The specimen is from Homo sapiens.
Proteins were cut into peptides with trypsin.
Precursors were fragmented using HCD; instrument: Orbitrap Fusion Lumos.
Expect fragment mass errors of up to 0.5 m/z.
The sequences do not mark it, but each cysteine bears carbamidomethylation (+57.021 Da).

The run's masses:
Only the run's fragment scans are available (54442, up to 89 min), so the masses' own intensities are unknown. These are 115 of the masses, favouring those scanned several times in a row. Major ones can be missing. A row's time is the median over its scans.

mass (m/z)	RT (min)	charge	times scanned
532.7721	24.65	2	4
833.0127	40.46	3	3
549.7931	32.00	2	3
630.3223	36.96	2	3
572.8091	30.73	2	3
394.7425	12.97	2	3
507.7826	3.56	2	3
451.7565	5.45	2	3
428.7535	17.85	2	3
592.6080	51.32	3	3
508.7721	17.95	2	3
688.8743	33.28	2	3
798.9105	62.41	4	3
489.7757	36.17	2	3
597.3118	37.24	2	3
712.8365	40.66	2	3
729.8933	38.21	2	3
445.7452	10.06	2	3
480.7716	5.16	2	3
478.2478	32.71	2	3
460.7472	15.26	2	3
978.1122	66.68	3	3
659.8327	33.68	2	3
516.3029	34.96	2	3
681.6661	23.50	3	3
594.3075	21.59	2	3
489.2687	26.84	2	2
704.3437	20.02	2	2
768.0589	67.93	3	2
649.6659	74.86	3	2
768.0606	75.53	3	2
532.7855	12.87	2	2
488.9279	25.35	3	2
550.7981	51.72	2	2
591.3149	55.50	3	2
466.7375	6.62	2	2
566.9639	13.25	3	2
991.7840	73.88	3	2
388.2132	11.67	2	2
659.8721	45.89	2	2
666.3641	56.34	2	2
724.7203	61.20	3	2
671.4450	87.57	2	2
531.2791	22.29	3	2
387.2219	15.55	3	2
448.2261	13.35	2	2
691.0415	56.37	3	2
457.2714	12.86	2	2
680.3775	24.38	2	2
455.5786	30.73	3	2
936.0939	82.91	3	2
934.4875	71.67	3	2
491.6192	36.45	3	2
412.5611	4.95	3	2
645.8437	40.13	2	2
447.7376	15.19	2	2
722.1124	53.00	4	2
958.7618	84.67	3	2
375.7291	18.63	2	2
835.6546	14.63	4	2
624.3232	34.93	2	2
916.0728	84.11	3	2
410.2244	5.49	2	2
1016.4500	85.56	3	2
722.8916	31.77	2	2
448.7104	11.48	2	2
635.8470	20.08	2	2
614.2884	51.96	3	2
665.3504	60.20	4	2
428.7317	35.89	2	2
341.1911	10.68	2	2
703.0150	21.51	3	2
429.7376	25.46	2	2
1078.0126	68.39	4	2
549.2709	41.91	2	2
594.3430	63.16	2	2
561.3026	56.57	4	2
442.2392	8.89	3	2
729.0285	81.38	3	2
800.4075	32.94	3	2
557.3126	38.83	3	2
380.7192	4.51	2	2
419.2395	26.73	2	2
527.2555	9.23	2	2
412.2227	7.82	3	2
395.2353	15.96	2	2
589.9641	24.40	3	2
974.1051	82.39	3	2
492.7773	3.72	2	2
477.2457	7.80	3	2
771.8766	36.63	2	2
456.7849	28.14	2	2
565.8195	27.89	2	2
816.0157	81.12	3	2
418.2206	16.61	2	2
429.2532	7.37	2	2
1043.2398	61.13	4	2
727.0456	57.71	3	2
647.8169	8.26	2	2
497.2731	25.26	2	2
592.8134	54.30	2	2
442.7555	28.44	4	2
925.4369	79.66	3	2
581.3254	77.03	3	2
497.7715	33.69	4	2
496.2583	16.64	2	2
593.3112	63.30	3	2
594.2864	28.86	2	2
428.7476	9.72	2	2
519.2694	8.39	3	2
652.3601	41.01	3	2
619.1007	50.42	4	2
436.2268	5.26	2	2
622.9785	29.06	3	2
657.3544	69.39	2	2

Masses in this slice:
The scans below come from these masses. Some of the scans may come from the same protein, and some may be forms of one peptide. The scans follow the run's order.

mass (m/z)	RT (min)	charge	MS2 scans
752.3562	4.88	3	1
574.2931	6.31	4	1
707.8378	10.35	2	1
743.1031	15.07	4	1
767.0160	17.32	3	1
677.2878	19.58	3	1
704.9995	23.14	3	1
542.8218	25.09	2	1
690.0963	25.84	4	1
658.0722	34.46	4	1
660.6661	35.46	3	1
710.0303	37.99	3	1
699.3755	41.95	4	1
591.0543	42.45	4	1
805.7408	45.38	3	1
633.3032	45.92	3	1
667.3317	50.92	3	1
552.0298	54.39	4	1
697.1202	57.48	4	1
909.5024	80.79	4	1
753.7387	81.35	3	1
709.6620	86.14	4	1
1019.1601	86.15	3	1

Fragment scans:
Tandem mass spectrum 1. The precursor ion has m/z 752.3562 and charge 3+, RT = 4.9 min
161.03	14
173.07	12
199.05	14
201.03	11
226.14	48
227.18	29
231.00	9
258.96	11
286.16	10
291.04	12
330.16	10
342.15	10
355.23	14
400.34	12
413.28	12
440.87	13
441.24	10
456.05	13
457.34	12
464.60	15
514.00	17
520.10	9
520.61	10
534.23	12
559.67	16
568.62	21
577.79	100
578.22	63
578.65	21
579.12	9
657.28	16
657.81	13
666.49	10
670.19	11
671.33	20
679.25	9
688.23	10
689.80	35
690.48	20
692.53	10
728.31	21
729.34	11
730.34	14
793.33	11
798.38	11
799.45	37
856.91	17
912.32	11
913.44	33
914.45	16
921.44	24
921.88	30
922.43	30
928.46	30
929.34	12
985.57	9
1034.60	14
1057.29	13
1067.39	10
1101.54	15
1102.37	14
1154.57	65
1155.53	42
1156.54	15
Peptide call: STPKEETVNDPEEAGHRSGSK (very strong)
Marked peaks: 291.04 -> y3; 534.23 -> y5; 671.33 -> y6; 728.31 -> y7; 799.45 -> y8; 400.34 -> y8(2+); 928.46 -> y9; 1154.57 -> y11; 577.79 -> y11(2+); 692.53 -> y13(2+); 856.91 -> y16(2+); 921.88 -> y17(2+); 985.57 -> y18(2+); 689.80 -> y19(3+); 286.16 -> b3; 1101.54 -> b10; 793.33 -> b15(2+); 161.03 -> a2; 729.34 -> y7 M+1; 929.34 -> y9 M+1; 1155.53 -> y11 M+1

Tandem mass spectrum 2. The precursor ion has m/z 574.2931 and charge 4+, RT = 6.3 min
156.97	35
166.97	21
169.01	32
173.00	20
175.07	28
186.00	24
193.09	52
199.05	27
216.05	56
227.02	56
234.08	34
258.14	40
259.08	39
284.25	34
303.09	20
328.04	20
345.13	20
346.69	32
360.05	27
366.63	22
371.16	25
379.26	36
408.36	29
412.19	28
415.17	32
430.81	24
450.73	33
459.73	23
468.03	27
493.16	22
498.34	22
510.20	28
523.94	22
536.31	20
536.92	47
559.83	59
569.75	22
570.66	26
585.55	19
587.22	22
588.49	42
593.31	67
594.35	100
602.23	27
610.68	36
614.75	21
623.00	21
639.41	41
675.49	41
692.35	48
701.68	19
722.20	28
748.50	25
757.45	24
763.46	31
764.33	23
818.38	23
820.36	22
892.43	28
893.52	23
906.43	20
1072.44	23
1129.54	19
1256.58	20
Peptide call: KFSKEEPVSSGPEEAVGKSSSK (very strong)
Marked peaks: 234.08 -> y2; 536.31 -> y5; 593.31 -> y6; 692.35 -> y7; 346.69 -> y7(2+); 763.46 -> y8; 892.43 -> y9; 559.83 -> y11(2+); 588.49 -> y12(2+); 675.49 -> y14(2+); 450.73 -> y14(3+); 701.68 -> b13(2+); 587.22 -> b17(3+); 303.09 -> y3-18; 258.14 -> b2-18; 345.13 -> b3-18; 1256.58 -> b12-17; 757.45 -> b14-18(2+); 818.38 -> a7; 602.23 -> y18(3+) or b5-18; 569.75 -> precursor-18(4+)

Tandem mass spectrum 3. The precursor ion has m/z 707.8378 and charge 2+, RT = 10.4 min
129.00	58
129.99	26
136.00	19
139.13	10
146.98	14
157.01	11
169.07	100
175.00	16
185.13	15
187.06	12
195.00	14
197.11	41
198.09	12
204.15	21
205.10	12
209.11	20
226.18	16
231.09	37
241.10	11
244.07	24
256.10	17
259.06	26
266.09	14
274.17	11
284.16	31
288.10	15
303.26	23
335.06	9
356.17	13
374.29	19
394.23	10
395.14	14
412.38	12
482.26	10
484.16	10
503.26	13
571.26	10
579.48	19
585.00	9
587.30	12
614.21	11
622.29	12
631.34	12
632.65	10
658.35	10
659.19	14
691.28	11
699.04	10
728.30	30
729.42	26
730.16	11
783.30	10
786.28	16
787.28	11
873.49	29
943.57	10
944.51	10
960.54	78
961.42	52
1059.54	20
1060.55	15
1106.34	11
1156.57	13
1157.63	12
Peptide call: EEPVSSGPEEAVGK (very strong)
Marked peaks: 204.15 -> y2; 303.26 -> y3; 374.29 -> y4; 503.26 -> y5; 729.42 -> y7; 873.49 -> y9; 960.54 -> y10; 1059.54 -> y11; 1156.57 -> y12; 259.06 -> b2; 356.17 -> b3; 783.30 -> b8; 129.00 -> y1-18; 241.10 -> b2-18; 231.09 -> a2; 658.35 -> a7; 699.04 -> precursor-18(2+); 961.42 -> y10 M+1; 1060.55 -> y11 M+1

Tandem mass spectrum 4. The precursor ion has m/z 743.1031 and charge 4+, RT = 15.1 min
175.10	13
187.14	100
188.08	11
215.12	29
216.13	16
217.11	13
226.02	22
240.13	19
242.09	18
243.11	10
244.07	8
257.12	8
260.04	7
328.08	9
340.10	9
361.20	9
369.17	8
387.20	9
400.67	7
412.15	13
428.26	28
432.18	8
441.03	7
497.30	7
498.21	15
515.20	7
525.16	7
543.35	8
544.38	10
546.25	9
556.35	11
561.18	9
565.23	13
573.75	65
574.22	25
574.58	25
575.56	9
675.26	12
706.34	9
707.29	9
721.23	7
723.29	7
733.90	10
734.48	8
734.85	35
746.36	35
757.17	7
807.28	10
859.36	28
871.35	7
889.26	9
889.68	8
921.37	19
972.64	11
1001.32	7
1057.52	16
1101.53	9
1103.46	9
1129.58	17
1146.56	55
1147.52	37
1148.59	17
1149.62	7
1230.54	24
Peptide call: TISQIKSESEMETDSGVPQNTGMKNEK at M+1 (strong)
Marked peaks: 706.34 -> y6; 807.28 -> y7; 921.37 -> y8; 1146.56 -> y10; 573.75 -> y10(2+); 215.12 -> b2; 543.35 -> b5; 1103.46 -> b10; 1129.58 -> y10-17; 412.15 -> b4-18; 187.14 -> a2; 1147.52 -> y10 M+1

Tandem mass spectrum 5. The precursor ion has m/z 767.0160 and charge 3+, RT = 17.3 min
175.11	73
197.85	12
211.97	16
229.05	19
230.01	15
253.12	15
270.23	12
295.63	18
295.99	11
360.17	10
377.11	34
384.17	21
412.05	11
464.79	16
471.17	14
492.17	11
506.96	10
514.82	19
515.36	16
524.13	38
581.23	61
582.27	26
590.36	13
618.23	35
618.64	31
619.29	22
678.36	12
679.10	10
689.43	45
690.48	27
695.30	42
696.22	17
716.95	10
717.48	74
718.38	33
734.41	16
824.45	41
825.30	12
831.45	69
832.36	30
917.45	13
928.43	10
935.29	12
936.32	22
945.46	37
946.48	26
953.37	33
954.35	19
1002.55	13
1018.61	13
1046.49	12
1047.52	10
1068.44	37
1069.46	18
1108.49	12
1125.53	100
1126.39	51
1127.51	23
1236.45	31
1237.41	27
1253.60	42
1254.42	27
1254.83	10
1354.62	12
Peptide call: IRNSFVNNTQGDEENGFSDR (very strong)
Marked peaks: 175.11 -> y1; 377.11 -> y3; 524.13 -> y4; 581.23 -> y5; 695.30 -> y6; 824.45 -> y7; 953.37 -> y8; 1068.44 -> y9; 1125.53 -> y10; 1253.60 -> y11; 1354.62 -> y12; 270.23 -> b2; 384.17 -> b3; 471.17 -> b4; 618.23 -> b5; 717.48 -> b6; 831.45 -> b7; 945.46 -> b8; 1046.49 -> b9; 360.17 -> y3-17; 935.29 -> y8-18; 936.32 -> y8-17; 253.12 -> b2-17; 928.43 -> b8-17; 590.36 -> a5; 917.45 -> a8; 582.27 -> y5 M+1; 696.22 -> y6 M+1; 718.38 -> b6 M+1; 825.30 -> y7 M+1; 832.36 -> b7 M+1; 946.48 -> b8 M+1; 954.35 -> y8 M+1; 1069.46 -> y9 M+1; 1126.39 -> y10 M+1; 1254.42 -> y11 M+1

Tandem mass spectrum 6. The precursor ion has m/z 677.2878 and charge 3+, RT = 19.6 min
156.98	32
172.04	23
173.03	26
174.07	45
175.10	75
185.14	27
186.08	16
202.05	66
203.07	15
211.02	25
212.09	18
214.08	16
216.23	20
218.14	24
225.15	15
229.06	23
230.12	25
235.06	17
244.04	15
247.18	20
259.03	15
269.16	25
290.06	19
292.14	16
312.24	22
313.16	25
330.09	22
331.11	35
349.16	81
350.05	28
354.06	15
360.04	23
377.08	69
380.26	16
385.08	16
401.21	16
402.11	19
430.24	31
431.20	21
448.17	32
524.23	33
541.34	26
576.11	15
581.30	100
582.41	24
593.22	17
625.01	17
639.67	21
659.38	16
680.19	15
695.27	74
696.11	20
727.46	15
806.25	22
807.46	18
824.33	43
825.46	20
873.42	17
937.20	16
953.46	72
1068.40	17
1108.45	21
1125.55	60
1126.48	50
Compared with scan 5, this peptide measures about 269.18 Da lighter. Shared peaks include scan 5's y3, y4, y5, y6, y7, y8, y9 and y10. Shifted by that mass: scan 5's b4 to 202.05 (b2 here), b5 to 349.16 (b3 here), b6 to 448.17 (b4 here).
Peptide call: NSFVNNTQGDEENGFSDR (very strong)
Marked peaks: 175.10 -> y1; 290.06 -> y2; 377.08 -> y3; 524.23 -> y4; 581.30 -> y5; 695.27 -> y6; 824.33 -> y7; 953.46 -> y8; 1068.40 -> y9; 1125.55 -> y10; 202.05 -> b2; 349.16 -> b3; 448.17 -> b4; 1108.45 -> y10-17; 331.11 -> b3-18; 430.24 -> b4-18; 174.07 -> a2; 350.05 -> b3 M+1; 582.41 -> y5 M+1; 696.11 -> y6 M+1; 825.46 -> y7 M+1; 1126.48 -> y10 M+1

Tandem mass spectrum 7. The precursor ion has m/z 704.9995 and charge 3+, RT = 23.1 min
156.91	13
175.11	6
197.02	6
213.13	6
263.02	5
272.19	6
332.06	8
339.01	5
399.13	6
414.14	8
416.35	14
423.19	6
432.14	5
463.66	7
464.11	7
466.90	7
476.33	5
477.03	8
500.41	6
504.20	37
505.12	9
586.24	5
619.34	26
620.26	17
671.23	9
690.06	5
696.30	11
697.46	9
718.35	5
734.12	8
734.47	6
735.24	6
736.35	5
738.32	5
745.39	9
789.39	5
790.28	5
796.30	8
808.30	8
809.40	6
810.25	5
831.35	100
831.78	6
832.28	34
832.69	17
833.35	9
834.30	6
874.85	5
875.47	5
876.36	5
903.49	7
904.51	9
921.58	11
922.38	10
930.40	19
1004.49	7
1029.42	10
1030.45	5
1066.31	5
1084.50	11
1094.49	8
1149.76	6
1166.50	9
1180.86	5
Peptide call: QKGYSDEIYVVPDDSQNR (very strong)
Marked peaks: 175.11 -> y1; 504.20 -> y4; 619.34 -> y5; 831.35 -> y7; 416.35 -> y7(2+); 930.40 -> y8; 1029.42 -> y9; 808.30 -> b7; 1084.50 -> b9; 272.19 -> y2-17; 1166.50 -> b10-17; 505.12 -> y4 M+1; 1030.45 -> y9 M+1

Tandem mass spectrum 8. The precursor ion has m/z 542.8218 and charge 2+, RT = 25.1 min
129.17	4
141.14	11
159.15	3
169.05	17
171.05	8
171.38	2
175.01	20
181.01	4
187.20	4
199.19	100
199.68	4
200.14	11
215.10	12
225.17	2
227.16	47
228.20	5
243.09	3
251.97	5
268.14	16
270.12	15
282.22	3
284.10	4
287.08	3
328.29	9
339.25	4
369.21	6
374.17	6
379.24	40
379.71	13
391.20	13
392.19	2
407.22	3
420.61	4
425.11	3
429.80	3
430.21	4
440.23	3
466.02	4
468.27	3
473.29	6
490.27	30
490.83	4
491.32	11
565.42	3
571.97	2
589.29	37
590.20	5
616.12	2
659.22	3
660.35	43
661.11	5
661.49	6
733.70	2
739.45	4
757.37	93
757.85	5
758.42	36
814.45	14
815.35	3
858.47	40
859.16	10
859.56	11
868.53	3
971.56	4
Peptide call: LITPAVVSER (very strong)
Marked peaks: 175.01 -> y1; 391.20 -> y3; 490.27 -> y4; 589.29 -> y5; 660.35 -> y6; 757.37 -> y7; 379.24 -> y7(2+); 858.47 -> y8; 429.80 -> y8(2+); 971.56 -> y9; 227.16 -> b2; 328.29 -> b3; 287.08 -> y2-17; 374.17 -> y3-17; 473.29 -> y4-17; 739.45 -> y7-18; 407.22 -> b4-18; 199.19 -> a2; 468.27 -> a5; 392.19 -> y3 M+1; 590.20 -> y5 M+1

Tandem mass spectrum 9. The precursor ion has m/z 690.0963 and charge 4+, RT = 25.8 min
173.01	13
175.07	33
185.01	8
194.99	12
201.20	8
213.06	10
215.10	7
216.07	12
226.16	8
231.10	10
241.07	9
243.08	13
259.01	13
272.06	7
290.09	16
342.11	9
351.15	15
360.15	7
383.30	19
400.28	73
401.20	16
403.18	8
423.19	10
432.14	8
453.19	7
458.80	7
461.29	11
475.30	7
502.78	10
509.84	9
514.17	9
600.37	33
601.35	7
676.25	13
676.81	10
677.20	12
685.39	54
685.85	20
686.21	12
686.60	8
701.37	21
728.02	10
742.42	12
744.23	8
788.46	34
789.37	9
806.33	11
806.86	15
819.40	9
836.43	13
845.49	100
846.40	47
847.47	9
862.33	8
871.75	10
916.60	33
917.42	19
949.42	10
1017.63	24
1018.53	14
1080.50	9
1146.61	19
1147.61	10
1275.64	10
Peptide call: KSFSKEELMSSDLEETAGSTSIPKR (very strong)
Marked peaks: 175.07 -> y1; 400.28 -> y3; 600.37 -> y5; 701.37 -> y6; 788.46 -> y7; 845.49 -> y8; 916.60 -> y9; 458.80 -> y9(2+); 1017.63 -> y10; 1146.61 -> y11; 1275.64 -> y12; 216.07 -> b2; 836.43 -> b7; 949.42 -> b8; 475.30 -> b8(2+); 1080.50 -> b9; 685.39 -> b12(2+); 806.86 -> b14(2+); 432.14 -> b4-18; 676.81 -> b12-17(2+) or b12-18(2+); 819.40 -> b7-17 or b23(3+); 401.20 -> y3 M+1; 601.35 -> y5 M+1; 789.37 -> y7 M+1; 846.40 -> y8 M+1; 917.42 -> y9 M+1; 1018.53 -> y10 M+1; 1147.61 -> y11 M+1

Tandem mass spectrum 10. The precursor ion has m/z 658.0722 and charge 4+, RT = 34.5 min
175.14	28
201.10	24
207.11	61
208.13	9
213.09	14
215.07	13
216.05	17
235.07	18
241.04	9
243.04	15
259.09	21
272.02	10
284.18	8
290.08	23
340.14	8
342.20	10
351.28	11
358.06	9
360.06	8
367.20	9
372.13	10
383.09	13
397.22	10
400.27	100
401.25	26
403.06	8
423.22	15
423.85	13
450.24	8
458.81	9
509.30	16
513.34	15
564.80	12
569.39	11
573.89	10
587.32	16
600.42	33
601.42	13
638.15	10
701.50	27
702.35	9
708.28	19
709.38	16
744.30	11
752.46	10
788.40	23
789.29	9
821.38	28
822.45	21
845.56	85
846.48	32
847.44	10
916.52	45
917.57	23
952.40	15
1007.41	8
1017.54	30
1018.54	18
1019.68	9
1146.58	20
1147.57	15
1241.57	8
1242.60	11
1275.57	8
Relative to scan 9, the neutral mass is about 128.10 Da lighter. Shared peaks include that scan's y6, y7, y8, y9, y9(2+), y10, y11 and y12. Shifted by that mass: that scan's b7 to 708.28 (b6 here), b8 to 821.38 (b7 here), b9 to 952.40 (b8 here).
Peptide call: SFSKEELMSSDLEETAGSTSIPKR (very strong)
Marked peaks: 175.14 -> y1; 400.27 -> y3; 513.34 -> y4; 600.42 -> y5; 701.50 -> y6; 351.28 -> y6(2+); 788.40 -> y7; 845.56 -> y8; 423.22 -> y8(2+); 916.52 -> y9; 458.81 -> y9(2+); 1017.54 -> y10; 509.30 -> y10(2+); 1146.58 -> y11; 573.89 -> y11(2+); 1275.57 -> y12; 752.46 -> y14(2+); 235.07 -> b2; 450.24 -> b4; 290.08 -> b5(2+); 708.28 -> b6; 821.38 -> b7; 952.40 -> b8; 1241.57 -> b11; 207.11 -> a2; 401.25 -> y3 M+1; 601.42 -> y5 M+1; 702.35 -> y6 M+1; 789.29 -> y7 M+1; 846.48 -> y8 M+1; 917.57 -> y9 M+1; 1018.54 -> y10 M+1; 1147.57 -> y11 M+1

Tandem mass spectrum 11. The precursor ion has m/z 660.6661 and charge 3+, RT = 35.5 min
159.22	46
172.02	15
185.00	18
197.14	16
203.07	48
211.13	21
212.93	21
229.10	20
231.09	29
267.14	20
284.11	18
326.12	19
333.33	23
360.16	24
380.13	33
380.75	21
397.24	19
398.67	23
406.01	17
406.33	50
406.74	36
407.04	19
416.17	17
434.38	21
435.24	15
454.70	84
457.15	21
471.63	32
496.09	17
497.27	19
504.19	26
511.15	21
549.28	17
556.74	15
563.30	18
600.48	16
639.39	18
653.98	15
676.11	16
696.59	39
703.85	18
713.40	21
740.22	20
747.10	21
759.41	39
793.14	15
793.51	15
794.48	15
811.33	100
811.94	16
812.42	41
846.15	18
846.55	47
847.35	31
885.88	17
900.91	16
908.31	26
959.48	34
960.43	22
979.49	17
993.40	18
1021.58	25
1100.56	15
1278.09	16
Peptide call: HRGSEEDPLLSPVETWK (very strong)
Marked peaks: 333.33 -> y2; 434.38 -> y3; 563.30 -> y4; 759.41 -> y6; 380.13 -> y6(2+); 846.55 -> y7; 959.48 -> y8; 284.11 -> b5(2+); 696.59 -> b6; 811.33 -> b7; 406.33 -> b7(2+); 908.31 -> b8; 454.70 -> b8(2+); 1021.58 -> b9; 511.15 -> b9(2+); 549.28 -> b5-18; 159.22 -> immonium W; 960.43 -> y8 M+1

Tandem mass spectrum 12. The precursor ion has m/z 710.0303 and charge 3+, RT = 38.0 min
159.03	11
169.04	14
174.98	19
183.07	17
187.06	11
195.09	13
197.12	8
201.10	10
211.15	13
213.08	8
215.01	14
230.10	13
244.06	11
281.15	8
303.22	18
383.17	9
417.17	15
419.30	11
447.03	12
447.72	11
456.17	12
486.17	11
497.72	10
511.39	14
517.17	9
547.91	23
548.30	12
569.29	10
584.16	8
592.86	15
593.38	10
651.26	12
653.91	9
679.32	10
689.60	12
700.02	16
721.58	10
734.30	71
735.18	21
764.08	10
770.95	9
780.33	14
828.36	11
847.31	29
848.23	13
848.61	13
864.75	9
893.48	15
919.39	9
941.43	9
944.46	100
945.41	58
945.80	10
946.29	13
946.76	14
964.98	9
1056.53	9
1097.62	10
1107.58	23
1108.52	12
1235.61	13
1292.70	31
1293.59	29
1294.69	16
Peptide call: KTLLDQHGQYPIWMNQR (very strong)
Marked peaks: 174.98 -> y1; 303.22 -> y2; 417.17 -> y3; 548.30 -> y4; 734.30 -> y5; 847.31 -> y6; 944.46 -> y7; 1107.58 -> y8; 1235.61 -> y9; 1292.70 -> y10; 230.10 -> b2; 456.17 -> b4; 447.72 -> b8(2+); 511.39 -> b9(2+); 592.86 -> b10(2+); 213.08 -> b2-17; 893.48 -> b8 or y14(2+); 159.03 -> immonium W; 735.18 -> y5 M+1; 848.23 -> y6 M+1; 945.41 -> y7 M+1; 1108.52 -> y8 M+1; 1293.59 -> y10 M+1

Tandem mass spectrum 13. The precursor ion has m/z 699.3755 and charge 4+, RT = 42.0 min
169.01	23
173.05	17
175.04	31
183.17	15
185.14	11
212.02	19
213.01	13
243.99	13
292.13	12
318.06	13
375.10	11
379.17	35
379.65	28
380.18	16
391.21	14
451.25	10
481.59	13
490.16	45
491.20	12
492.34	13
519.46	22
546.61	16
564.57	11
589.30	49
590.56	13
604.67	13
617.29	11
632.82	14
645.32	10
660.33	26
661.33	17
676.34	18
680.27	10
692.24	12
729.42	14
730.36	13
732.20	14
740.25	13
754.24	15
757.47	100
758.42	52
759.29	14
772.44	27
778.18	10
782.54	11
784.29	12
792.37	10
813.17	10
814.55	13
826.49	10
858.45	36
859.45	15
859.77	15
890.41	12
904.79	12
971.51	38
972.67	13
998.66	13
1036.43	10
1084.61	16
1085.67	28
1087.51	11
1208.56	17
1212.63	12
Relative to scan 8, the neutral mass is about 1709.84 Da heavier. Recurring here: that scan's y3, y4, y5, y6, y7, y7(2+), y8 and y9.
Peptide call: ATYDKLCKEVPNYKLITPAVVSER (very strong)
Marked peaks: 175.04 -> y1; 391.21 -> y3; 490.16 -> y4; 589.30 -> y5; 660.33 -> y6; 757.47 -> y7; 379.17 -> y7(2+); 858.45 -> y8; 971.51 -> y9; 1084.61 -> y10; 1212.63 -> y11; 173.05 -> b2; 451.25 -> b4; 692.24 -> b6; 1208.56 -> b10; 792.37 -> b13(2+); 491.20 -> y4 M+1; 758.42 -> y7 M+1; 859.45 -> y8 M+1; 972.67 -> y9 M+1

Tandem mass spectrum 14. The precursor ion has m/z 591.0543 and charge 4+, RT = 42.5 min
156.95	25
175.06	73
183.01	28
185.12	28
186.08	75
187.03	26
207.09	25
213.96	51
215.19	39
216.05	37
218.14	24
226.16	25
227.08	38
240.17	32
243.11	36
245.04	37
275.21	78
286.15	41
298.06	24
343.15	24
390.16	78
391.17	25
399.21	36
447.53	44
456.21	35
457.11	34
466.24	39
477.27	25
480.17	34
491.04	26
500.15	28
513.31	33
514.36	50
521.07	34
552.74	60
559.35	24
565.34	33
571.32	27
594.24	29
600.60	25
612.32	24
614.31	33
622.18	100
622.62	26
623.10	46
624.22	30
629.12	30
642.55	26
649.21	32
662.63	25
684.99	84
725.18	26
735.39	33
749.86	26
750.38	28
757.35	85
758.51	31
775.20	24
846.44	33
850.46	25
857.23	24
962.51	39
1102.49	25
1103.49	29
Peptide call: RELNEDKLEKLEELTMDGAK (very strong)
Marked peaks: 218.14 -> y2; 275.21 -> y3; 390.16 -> y4; 521.07 -> y5; 622.18 -> y6; 735.39 -> y7; 1103.49 -> y19(2+); 286.15 -> b2; 399.21 -> b3; 513.31 -> b4; 757.35 -> b6; 684.99 -> b11(2+); 749.86 -> b12(2+); 500.15 -> b12(3+) or b8(2+); 614.31 -> b15(3+) or a5; 391.17 -> y4 M+1; 758.51 -> b6 M+1

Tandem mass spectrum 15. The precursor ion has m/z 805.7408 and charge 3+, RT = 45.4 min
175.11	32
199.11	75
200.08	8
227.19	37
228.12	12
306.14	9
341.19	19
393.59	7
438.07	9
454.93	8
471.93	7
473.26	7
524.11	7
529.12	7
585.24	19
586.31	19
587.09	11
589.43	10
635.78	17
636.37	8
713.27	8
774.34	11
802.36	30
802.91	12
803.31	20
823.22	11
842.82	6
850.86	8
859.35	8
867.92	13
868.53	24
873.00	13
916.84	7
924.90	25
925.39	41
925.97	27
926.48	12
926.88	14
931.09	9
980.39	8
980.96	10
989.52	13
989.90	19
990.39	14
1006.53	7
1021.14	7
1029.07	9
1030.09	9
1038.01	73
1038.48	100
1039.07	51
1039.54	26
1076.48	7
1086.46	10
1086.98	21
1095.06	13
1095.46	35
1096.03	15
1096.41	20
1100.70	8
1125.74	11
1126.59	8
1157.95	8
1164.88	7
Peptide call: LINPENMGFEQSGQREPLTVR (very strong)
Marked peaks: 175.11 -> y1; 585.24 -> y5; 635.78 -> y11(2+); 774.34 -> y13(2+); 802.36 -> y14(2+); 867.92 -> y15(2+); 925.39 -> y16(2+); 989.90 -> y17(2+); 1038.48 -> y18(2+); 1095.46 -> y19(2+); 227.19 -> b2; 341.19 -> b3; 438.07 -> b4; 1021.14 -> b18(2+); 1029.07 -> y18-18(2+); 199.11 -> a2

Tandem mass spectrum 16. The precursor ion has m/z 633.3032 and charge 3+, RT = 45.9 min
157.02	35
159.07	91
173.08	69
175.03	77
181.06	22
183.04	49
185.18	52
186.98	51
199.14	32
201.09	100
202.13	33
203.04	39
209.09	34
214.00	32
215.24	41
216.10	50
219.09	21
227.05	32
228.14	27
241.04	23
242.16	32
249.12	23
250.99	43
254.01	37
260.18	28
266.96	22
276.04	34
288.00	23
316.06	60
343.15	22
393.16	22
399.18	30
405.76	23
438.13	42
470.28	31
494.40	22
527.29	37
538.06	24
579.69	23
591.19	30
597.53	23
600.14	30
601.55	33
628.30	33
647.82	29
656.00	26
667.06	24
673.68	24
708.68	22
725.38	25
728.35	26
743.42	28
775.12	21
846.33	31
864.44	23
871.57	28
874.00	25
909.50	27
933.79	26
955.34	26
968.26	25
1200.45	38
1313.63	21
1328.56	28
Peptide call: no reliable match

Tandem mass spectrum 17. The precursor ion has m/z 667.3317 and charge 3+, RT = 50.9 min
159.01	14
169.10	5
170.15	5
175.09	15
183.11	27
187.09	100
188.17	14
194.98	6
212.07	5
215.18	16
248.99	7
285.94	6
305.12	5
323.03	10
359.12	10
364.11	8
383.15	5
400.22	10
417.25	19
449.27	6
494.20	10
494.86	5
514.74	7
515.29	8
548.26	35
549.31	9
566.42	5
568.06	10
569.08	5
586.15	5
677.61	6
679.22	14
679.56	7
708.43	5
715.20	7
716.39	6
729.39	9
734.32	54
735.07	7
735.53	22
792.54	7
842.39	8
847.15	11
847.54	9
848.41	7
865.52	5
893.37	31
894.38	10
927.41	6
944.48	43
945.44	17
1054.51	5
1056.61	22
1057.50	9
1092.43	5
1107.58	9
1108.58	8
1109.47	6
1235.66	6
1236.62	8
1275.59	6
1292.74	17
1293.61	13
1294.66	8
Compared with scan 12, this peptide measures about 128.10 Da lighter. The peaks in common include that scan's y3, y4, y5, y6, y7, y8, y9 and y10.
Peptide call: TLLDQHGQYPIWMNQR (very strong)
Marked peaks: 175.09 -> y1; 417.25 -> y3; 548.26 -> y4; 734.32 -> y5; 847.54 -> y6; 944.48 -> y7; 1107.58 -> y8; 1235.66 -> y9; 1292.74 -> y10; 715.20 -> y11(2+); 215.18 -> b2; 708.43 -> b6; 383.15 -> b7(2+); 1056.61 -> b9; 792.54 -> b13(2+); 400.22 -> y3-17; 927.41 -> y7-17; 1275.59 -> y10-17; 187.09 -> a2; 893.37 -> y14(2+) or b8; 159.01 -> immonium W; 549.31 -> y4 M+1; 945.44 -> y7 M+1; 1057.50 -> b9 M+1; 1293.61 -> y10 M+1

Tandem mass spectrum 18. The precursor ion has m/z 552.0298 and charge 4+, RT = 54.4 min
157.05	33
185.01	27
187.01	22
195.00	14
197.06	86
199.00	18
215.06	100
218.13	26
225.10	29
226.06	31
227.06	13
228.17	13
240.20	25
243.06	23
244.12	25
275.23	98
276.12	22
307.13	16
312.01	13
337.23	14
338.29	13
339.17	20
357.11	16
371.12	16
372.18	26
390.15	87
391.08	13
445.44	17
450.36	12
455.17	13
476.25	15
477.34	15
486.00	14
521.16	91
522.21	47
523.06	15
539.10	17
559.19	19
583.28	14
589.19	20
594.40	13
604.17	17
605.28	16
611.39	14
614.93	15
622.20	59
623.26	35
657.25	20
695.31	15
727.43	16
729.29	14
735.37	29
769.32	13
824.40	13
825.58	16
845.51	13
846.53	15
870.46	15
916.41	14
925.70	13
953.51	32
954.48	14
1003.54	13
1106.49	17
Against scan 14, the neutral mass is about 156.10 Da lighter. Recurring here: that scan's y2, y3, y4, y5, y6 and y7. Shifted by that mass: scan 14's b3 to 243.06 (b2 here), b4 to 357.11 (b3 here).
Peptide call: ELNEDKLEKLEELTMDGAK (very strong)
Marked peaks: 218.13 -> y2; 275.23 -> y3; 390.15 -> y4; 521.16 -> y5; 622.20 -> y6; 735.37 -> y7; 1106.49 -> y10; 243.06 -> b2; 357.11 -> b3; 729.29 -> b6; 372.18 -> y4-18; 225.10 -> b2-18; 824.40 -> b7-18; 953.51 -> b8-18; 215.06 -> a2; 391.08 -> y4 M+1; 954.48 -> b8-18 M+1

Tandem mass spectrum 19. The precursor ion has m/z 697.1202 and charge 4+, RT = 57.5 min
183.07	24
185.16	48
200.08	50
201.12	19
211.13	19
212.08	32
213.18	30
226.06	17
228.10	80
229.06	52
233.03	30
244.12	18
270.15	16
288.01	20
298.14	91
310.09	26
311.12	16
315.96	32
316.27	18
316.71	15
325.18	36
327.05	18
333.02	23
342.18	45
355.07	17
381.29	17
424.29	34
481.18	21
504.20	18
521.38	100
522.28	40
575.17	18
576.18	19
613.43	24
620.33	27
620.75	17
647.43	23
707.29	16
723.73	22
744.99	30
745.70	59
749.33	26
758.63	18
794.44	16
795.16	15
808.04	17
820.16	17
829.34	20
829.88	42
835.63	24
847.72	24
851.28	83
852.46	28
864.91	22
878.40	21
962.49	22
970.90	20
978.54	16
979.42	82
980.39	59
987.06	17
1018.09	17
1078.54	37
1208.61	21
Peptide call: LNNLVLFDKATYDKLCKEVPNYK (very strong)
Marked peaks: 310.09 -> y2; 424.29 -> y3; 521.38 -> y4; 620.33 -> y5; 749.33 -> y6; 829.88 -> y13(2+); 864.91 -> y14(2+); 707.29 -> y17(3+); 744.99 -> y18(3+); 228.10 -> b2; 342.18 -> b3; 504.20 -> y4-17; 211.13 -> b2-17; 325.18 -> b3-17; 200.08 -> a2; 522.28 -> y4 M+1

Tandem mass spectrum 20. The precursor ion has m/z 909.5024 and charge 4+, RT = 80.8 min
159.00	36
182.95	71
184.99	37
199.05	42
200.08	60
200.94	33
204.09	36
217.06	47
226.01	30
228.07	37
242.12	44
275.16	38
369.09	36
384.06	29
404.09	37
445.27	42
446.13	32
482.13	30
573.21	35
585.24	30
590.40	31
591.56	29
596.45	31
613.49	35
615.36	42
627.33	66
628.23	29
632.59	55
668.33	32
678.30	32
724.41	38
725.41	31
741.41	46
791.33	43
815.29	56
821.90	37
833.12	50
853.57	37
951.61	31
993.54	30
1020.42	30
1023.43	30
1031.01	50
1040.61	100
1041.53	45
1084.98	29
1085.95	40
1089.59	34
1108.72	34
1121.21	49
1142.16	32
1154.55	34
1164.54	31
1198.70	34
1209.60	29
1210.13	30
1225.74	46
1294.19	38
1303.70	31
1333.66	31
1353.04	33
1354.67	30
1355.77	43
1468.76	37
Peptide call: LKNTGLLLLSEVALGQCNELLEANPKAEGLLQGK at M+1 (strong)
Marked peaks: 204.09 -> y2; 445.27 -> y4; 615.36 -> y6; 1040.61 -> y10; 1154.55 -> y11; 1225.74 -> y12; 613.49 -> y12(2+); 1354.67 -> y13; 1084.98 -> y20(2+); 242.12 -> b2; 627.33 -> b6; 853.57 -> b8; 1023.43 -> y10-17; 1020.42 -> b29-18(3+); 628.23 -> b6 M+1; 1041.53 -> y10 M+1

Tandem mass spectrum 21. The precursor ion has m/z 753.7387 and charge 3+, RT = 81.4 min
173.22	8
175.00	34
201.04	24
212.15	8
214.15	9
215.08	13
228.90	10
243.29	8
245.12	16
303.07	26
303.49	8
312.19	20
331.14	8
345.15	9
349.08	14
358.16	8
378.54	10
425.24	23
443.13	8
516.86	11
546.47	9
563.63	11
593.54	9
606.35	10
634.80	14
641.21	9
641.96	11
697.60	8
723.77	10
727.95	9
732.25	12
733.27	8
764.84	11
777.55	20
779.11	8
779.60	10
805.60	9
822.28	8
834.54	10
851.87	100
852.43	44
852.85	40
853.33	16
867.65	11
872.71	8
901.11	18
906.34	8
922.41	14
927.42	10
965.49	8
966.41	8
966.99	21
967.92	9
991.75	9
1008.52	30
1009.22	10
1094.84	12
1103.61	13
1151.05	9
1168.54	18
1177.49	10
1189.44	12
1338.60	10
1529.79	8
Peptide call: ELSLIPFLCPERAPAEFIR at M+1 (strong)
Marked peaks: 175.00 -> y1; 732.25 -> y6; 593.54 -> y10(2+); 851.87 -> y14(2+); 606.35 -> y15(3+); 965.49 -> y16(2+); 1008.52 -> y17(2+); 243.29 -> b2; 443.13 -> b4; 312.19 -> b3-18; 425.24 -> b4-18; 215.08 -> a2

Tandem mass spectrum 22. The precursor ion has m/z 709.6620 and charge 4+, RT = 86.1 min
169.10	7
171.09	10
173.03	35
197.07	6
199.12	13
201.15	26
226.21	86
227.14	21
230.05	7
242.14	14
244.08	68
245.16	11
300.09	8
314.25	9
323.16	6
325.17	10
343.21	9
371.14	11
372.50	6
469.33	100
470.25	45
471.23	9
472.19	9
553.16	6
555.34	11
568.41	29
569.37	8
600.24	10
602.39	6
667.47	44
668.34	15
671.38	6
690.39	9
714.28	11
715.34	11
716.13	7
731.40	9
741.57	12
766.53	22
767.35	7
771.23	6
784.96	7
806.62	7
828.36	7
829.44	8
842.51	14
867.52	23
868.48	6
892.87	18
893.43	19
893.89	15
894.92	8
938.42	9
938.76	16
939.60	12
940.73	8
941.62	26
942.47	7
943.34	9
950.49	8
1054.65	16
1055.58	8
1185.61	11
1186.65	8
Peptide call: SILKLDGDVLMKDVQEIATVVVPKPK (very strong)
Marked peaks: 244.08 -> y2; 469.33 -> y4; 568.41 -> y5; 667.47 -> y6; 766.53 -> y7; 867.52 -> y8; 938.76 -> y9; 201.15 -> b2; 314.25 -> b3; 555.34 -> b5; 842.51 -> b8; 941.62 -> b9; 1054.65 -> b10; 1185.61 -> b11; 715.34 -> b13(2+); 828.36 -> b15(2+); 893.43 -> b16(2+); 226.21 -> y2-18; 173.03 -> a2; 569.37 -> y5 M+1; 668.34 -> y6 M+1; 767.35 -> y7 M+1; 868.48 -> y8 M+1; 942.47 -> b9 M+1; 1055.58 -> b10 M+1; 1186.65 -> b11 M+1

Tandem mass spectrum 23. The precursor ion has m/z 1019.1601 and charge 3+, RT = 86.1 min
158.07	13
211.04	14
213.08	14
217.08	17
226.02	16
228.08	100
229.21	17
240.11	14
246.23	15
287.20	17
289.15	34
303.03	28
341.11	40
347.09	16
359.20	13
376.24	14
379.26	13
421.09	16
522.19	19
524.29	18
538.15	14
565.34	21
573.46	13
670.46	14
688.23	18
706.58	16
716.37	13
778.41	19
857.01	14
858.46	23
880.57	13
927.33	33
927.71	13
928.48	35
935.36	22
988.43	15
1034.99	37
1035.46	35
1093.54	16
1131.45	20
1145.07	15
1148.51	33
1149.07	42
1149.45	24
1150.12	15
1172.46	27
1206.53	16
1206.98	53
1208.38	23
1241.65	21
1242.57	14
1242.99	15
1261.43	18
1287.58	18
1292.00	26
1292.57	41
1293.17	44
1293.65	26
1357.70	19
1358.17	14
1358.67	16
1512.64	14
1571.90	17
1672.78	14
Peptide call: INLMTADNLSICFWPTLMRPDFENR at M+1 (strong)
Marked peaks: 289.15 -> y2; 565.34 -> y4; 688.23 -> y11(2+); 935.36 -> y14(2+); 1034.99 -> y16(2+); 1148.51 -> y18(2+); 1206.53 -> y19(2+); 1241.65 -> y20(2+); 1292.57 -> y21(2+); 228.08 -> b2; 341.11 -> b3; 573.46 -> b5; 158.07 -> y1-17; 211.04 -> b2-17; 1357.70 -> y22(2+) or y11-18

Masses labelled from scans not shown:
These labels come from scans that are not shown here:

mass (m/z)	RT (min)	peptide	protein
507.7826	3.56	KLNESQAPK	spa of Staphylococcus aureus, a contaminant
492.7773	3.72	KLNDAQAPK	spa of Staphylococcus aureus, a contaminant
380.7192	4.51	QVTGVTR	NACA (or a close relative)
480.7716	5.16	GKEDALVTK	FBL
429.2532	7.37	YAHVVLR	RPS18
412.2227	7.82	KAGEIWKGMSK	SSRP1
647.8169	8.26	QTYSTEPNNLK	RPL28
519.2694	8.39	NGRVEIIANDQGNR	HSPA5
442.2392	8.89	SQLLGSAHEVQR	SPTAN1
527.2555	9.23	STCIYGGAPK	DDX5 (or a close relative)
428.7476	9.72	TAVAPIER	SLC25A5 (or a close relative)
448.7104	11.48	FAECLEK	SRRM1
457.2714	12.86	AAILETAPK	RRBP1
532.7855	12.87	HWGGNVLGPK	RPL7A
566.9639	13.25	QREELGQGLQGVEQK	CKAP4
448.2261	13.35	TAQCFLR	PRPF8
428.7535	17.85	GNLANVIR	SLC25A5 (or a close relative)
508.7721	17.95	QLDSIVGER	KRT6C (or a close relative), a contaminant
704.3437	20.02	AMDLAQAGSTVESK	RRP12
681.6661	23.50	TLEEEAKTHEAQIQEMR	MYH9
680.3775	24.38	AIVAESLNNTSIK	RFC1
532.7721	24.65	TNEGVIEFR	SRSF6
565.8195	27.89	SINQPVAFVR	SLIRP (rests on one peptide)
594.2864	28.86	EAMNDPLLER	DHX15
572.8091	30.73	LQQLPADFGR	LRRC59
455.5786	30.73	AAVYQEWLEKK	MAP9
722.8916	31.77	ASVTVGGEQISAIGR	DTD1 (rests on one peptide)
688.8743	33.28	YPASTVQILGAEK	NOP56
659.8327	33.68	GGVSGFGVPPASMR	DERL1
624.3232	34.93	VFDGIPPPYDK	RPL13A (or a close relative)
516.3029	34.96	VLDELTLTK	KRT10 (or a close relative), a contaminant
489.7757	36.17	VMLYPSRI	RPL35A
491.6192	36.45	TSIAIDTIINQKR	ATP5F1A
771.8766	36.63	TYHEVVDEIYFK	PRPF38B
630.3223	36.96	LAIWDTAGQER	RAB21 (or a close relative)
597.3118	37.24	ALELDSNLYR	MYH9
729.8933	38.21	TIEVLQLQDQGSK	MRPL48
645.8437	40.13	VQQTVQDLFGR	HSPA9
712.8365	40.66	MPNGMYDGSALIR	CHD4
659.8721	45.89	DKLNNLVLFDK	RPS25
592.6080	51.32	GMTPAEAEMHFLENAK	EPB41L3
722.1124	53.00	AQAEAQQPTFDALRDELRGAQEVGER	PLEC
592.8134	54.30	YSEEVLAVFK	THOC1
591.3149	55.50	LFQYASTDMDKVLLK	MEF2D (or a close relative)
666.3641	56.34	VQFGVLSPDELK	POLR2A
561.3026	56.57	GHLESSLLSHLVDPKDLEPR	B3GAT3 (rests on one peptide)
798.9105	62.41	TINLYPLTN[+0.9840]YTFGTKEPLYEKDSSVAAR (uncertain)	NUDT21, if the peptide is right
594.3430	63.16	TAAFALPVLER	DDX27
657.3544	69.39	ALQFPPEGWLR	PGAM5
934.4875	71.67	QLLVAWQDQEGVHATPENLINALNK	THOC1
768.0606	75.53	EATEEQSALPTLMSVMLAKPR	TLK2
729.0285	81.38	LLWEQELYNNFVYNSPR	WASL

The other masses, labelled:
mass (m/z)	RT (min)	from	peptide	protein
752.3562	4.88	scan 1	STPKEETVNDPEEAGHRSGSK	NOP56
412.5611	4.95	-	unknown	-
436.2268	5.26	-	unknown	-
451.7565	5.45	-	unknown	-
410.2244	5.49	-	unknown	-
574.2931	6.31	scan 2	KFSKEEPVSSGPEEAVGKSSSK	NOP56
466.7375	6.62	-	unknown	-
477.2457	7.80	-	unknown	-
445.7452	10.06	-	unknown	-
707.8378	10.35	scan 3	EEPVSSGPEEAVGK	NOP56
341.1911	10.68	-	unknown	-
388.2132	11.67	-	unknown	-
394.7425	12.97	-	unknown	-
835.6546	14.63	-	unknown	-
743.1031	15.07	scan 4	TISQIKSESEMETDSGVPQNTGMKNEK at M+1	LARP7
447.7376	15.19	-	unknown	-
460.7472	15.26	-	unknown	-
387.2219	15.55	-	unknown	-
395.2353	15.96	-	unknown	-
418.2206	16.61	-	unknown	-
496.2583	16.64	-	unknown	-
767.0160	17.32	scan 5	IRNSFVNNTQGDEENGFSDR	ARHGAP5
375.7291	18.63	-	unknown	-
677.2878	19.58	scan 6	NSFVNNTQGDEENGFSDR	ARHGAP5
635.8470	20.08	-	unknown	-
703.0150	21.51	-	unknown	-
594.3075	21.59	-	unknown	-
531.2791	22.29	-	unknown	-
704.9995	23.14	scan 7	QKGYSDEIYVVPDDSQNR	ARHGAP5
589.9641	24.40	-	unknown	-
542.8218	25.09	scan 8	LITPAVVSER	RPS25
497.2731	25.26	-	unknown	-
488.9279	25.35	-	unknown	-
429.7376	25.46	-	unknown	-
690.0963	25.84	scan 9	KSFSKEELMSSDLEETAGSTSIPKR	NOP56
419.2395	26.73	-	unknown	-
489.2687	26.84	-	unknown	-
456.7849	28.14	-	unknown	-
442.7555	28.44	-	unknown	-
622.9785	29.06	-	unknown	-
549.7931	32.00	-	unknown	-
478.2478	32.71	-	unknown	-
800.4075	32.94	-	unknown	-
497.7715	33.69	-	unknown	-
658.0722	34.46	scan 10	SFSKEELMSSDLEETAGSTSIPKR	NOP56
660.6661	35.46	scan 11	HRGSEEDPLLSPVETWK	ARHGAP5
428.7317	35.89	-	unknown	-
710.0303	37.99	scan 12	KTLLDQHGQYPIWMNQR	LLPH
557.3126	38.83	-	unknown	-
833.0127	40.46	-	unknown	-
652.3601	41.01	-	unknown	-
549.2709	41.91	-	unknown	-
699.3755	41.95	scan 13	ATYDKLCKEVPNYKLITPAVVSER	RPS25
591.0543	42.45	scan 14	RELNEDKLEKLEELTMDGAK	NOP56
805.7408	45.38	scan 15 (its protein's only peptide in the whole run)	LINPENMGFEQSGQREPLTVR	SACS (rests on one peptide)
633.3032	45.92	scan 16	unknown	-
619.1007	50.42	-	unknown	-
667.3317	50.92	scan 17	TLLDQHGQYPIWMNQR	LLPH
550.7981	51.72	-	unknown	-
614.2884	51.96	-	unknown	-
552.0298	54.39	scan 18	ELNEDKLEKLEELTMDGAK	NOP56
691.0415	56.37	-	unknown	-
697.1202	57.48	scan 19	LNNLVLFDKATYDKLCKEVPNYK	RPS25
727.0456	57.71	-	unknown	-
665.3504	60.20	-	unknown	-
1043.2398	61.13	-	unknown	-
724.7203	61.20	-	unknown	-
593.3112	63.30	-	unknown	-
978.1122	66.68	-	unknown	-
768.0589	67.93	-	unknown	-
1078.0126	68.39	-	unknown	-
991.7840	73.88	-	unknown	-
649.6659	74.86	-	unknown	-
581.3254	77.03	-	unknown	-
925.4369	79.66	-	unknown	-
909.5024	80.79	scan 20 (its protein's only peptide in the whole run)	LKNTGLLLLSEVALGQCNELLEANPKAEGLLQGK at M+1	PARP2 (rests on one peptide)
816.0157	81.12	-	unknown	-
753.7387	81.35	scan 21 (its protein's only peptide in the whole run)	ELSLIPFLCPERAPAEFIR at M+1	SACS (rests on one peptide)
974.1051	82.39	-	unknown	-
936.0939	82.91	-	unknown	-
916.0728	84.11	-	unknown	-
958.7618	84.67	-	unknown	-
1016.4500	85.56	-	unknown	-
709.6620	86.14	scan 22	SILKLDGDVLMKDVQEIATVVVPKPK	LLPH
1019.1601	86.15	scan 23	INLMTADNLSICFWPTLMRPDFENR at M+1	ARHGAP5
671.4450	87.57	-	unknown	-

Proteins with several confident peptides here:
- Scans 1, 2, 3, 9, 10, 14 and 18: 7 peptides of Nucleolar protein 56 (NOP56, O00567). These scans cover residues 221-240, 510-534, 537-557 and 561-582 of its 594 residues.
- Scans 5, 6, 7, 11 and 23: 5 peptides of Rho GTPase-activating protein 5 (ARHGAP5, Q13017). These scans cover residues 1101-1118, 1121-1140, 1192-1208 and 1401-1425 of its 1502 residues.
- Scans 8, 13 and 19: 3 peptides of Small ribosomal subunit protein eS25 (RPS25, P62851). These scans cover residues 44-76 of its 125 residues.
- Scans 12, 17 and 22: 3 peptides of Protein LLP homolog (LLPH, Q9BRT6). These scans cover residues 31-56 and 84-100 of its 129 residues.
- Scans 15 and 21: 2 peptides of Sacsin (SACS, Q9NZJ4). These scans cover residues 1443-1463 and 3647-3665 of its 4579 residues.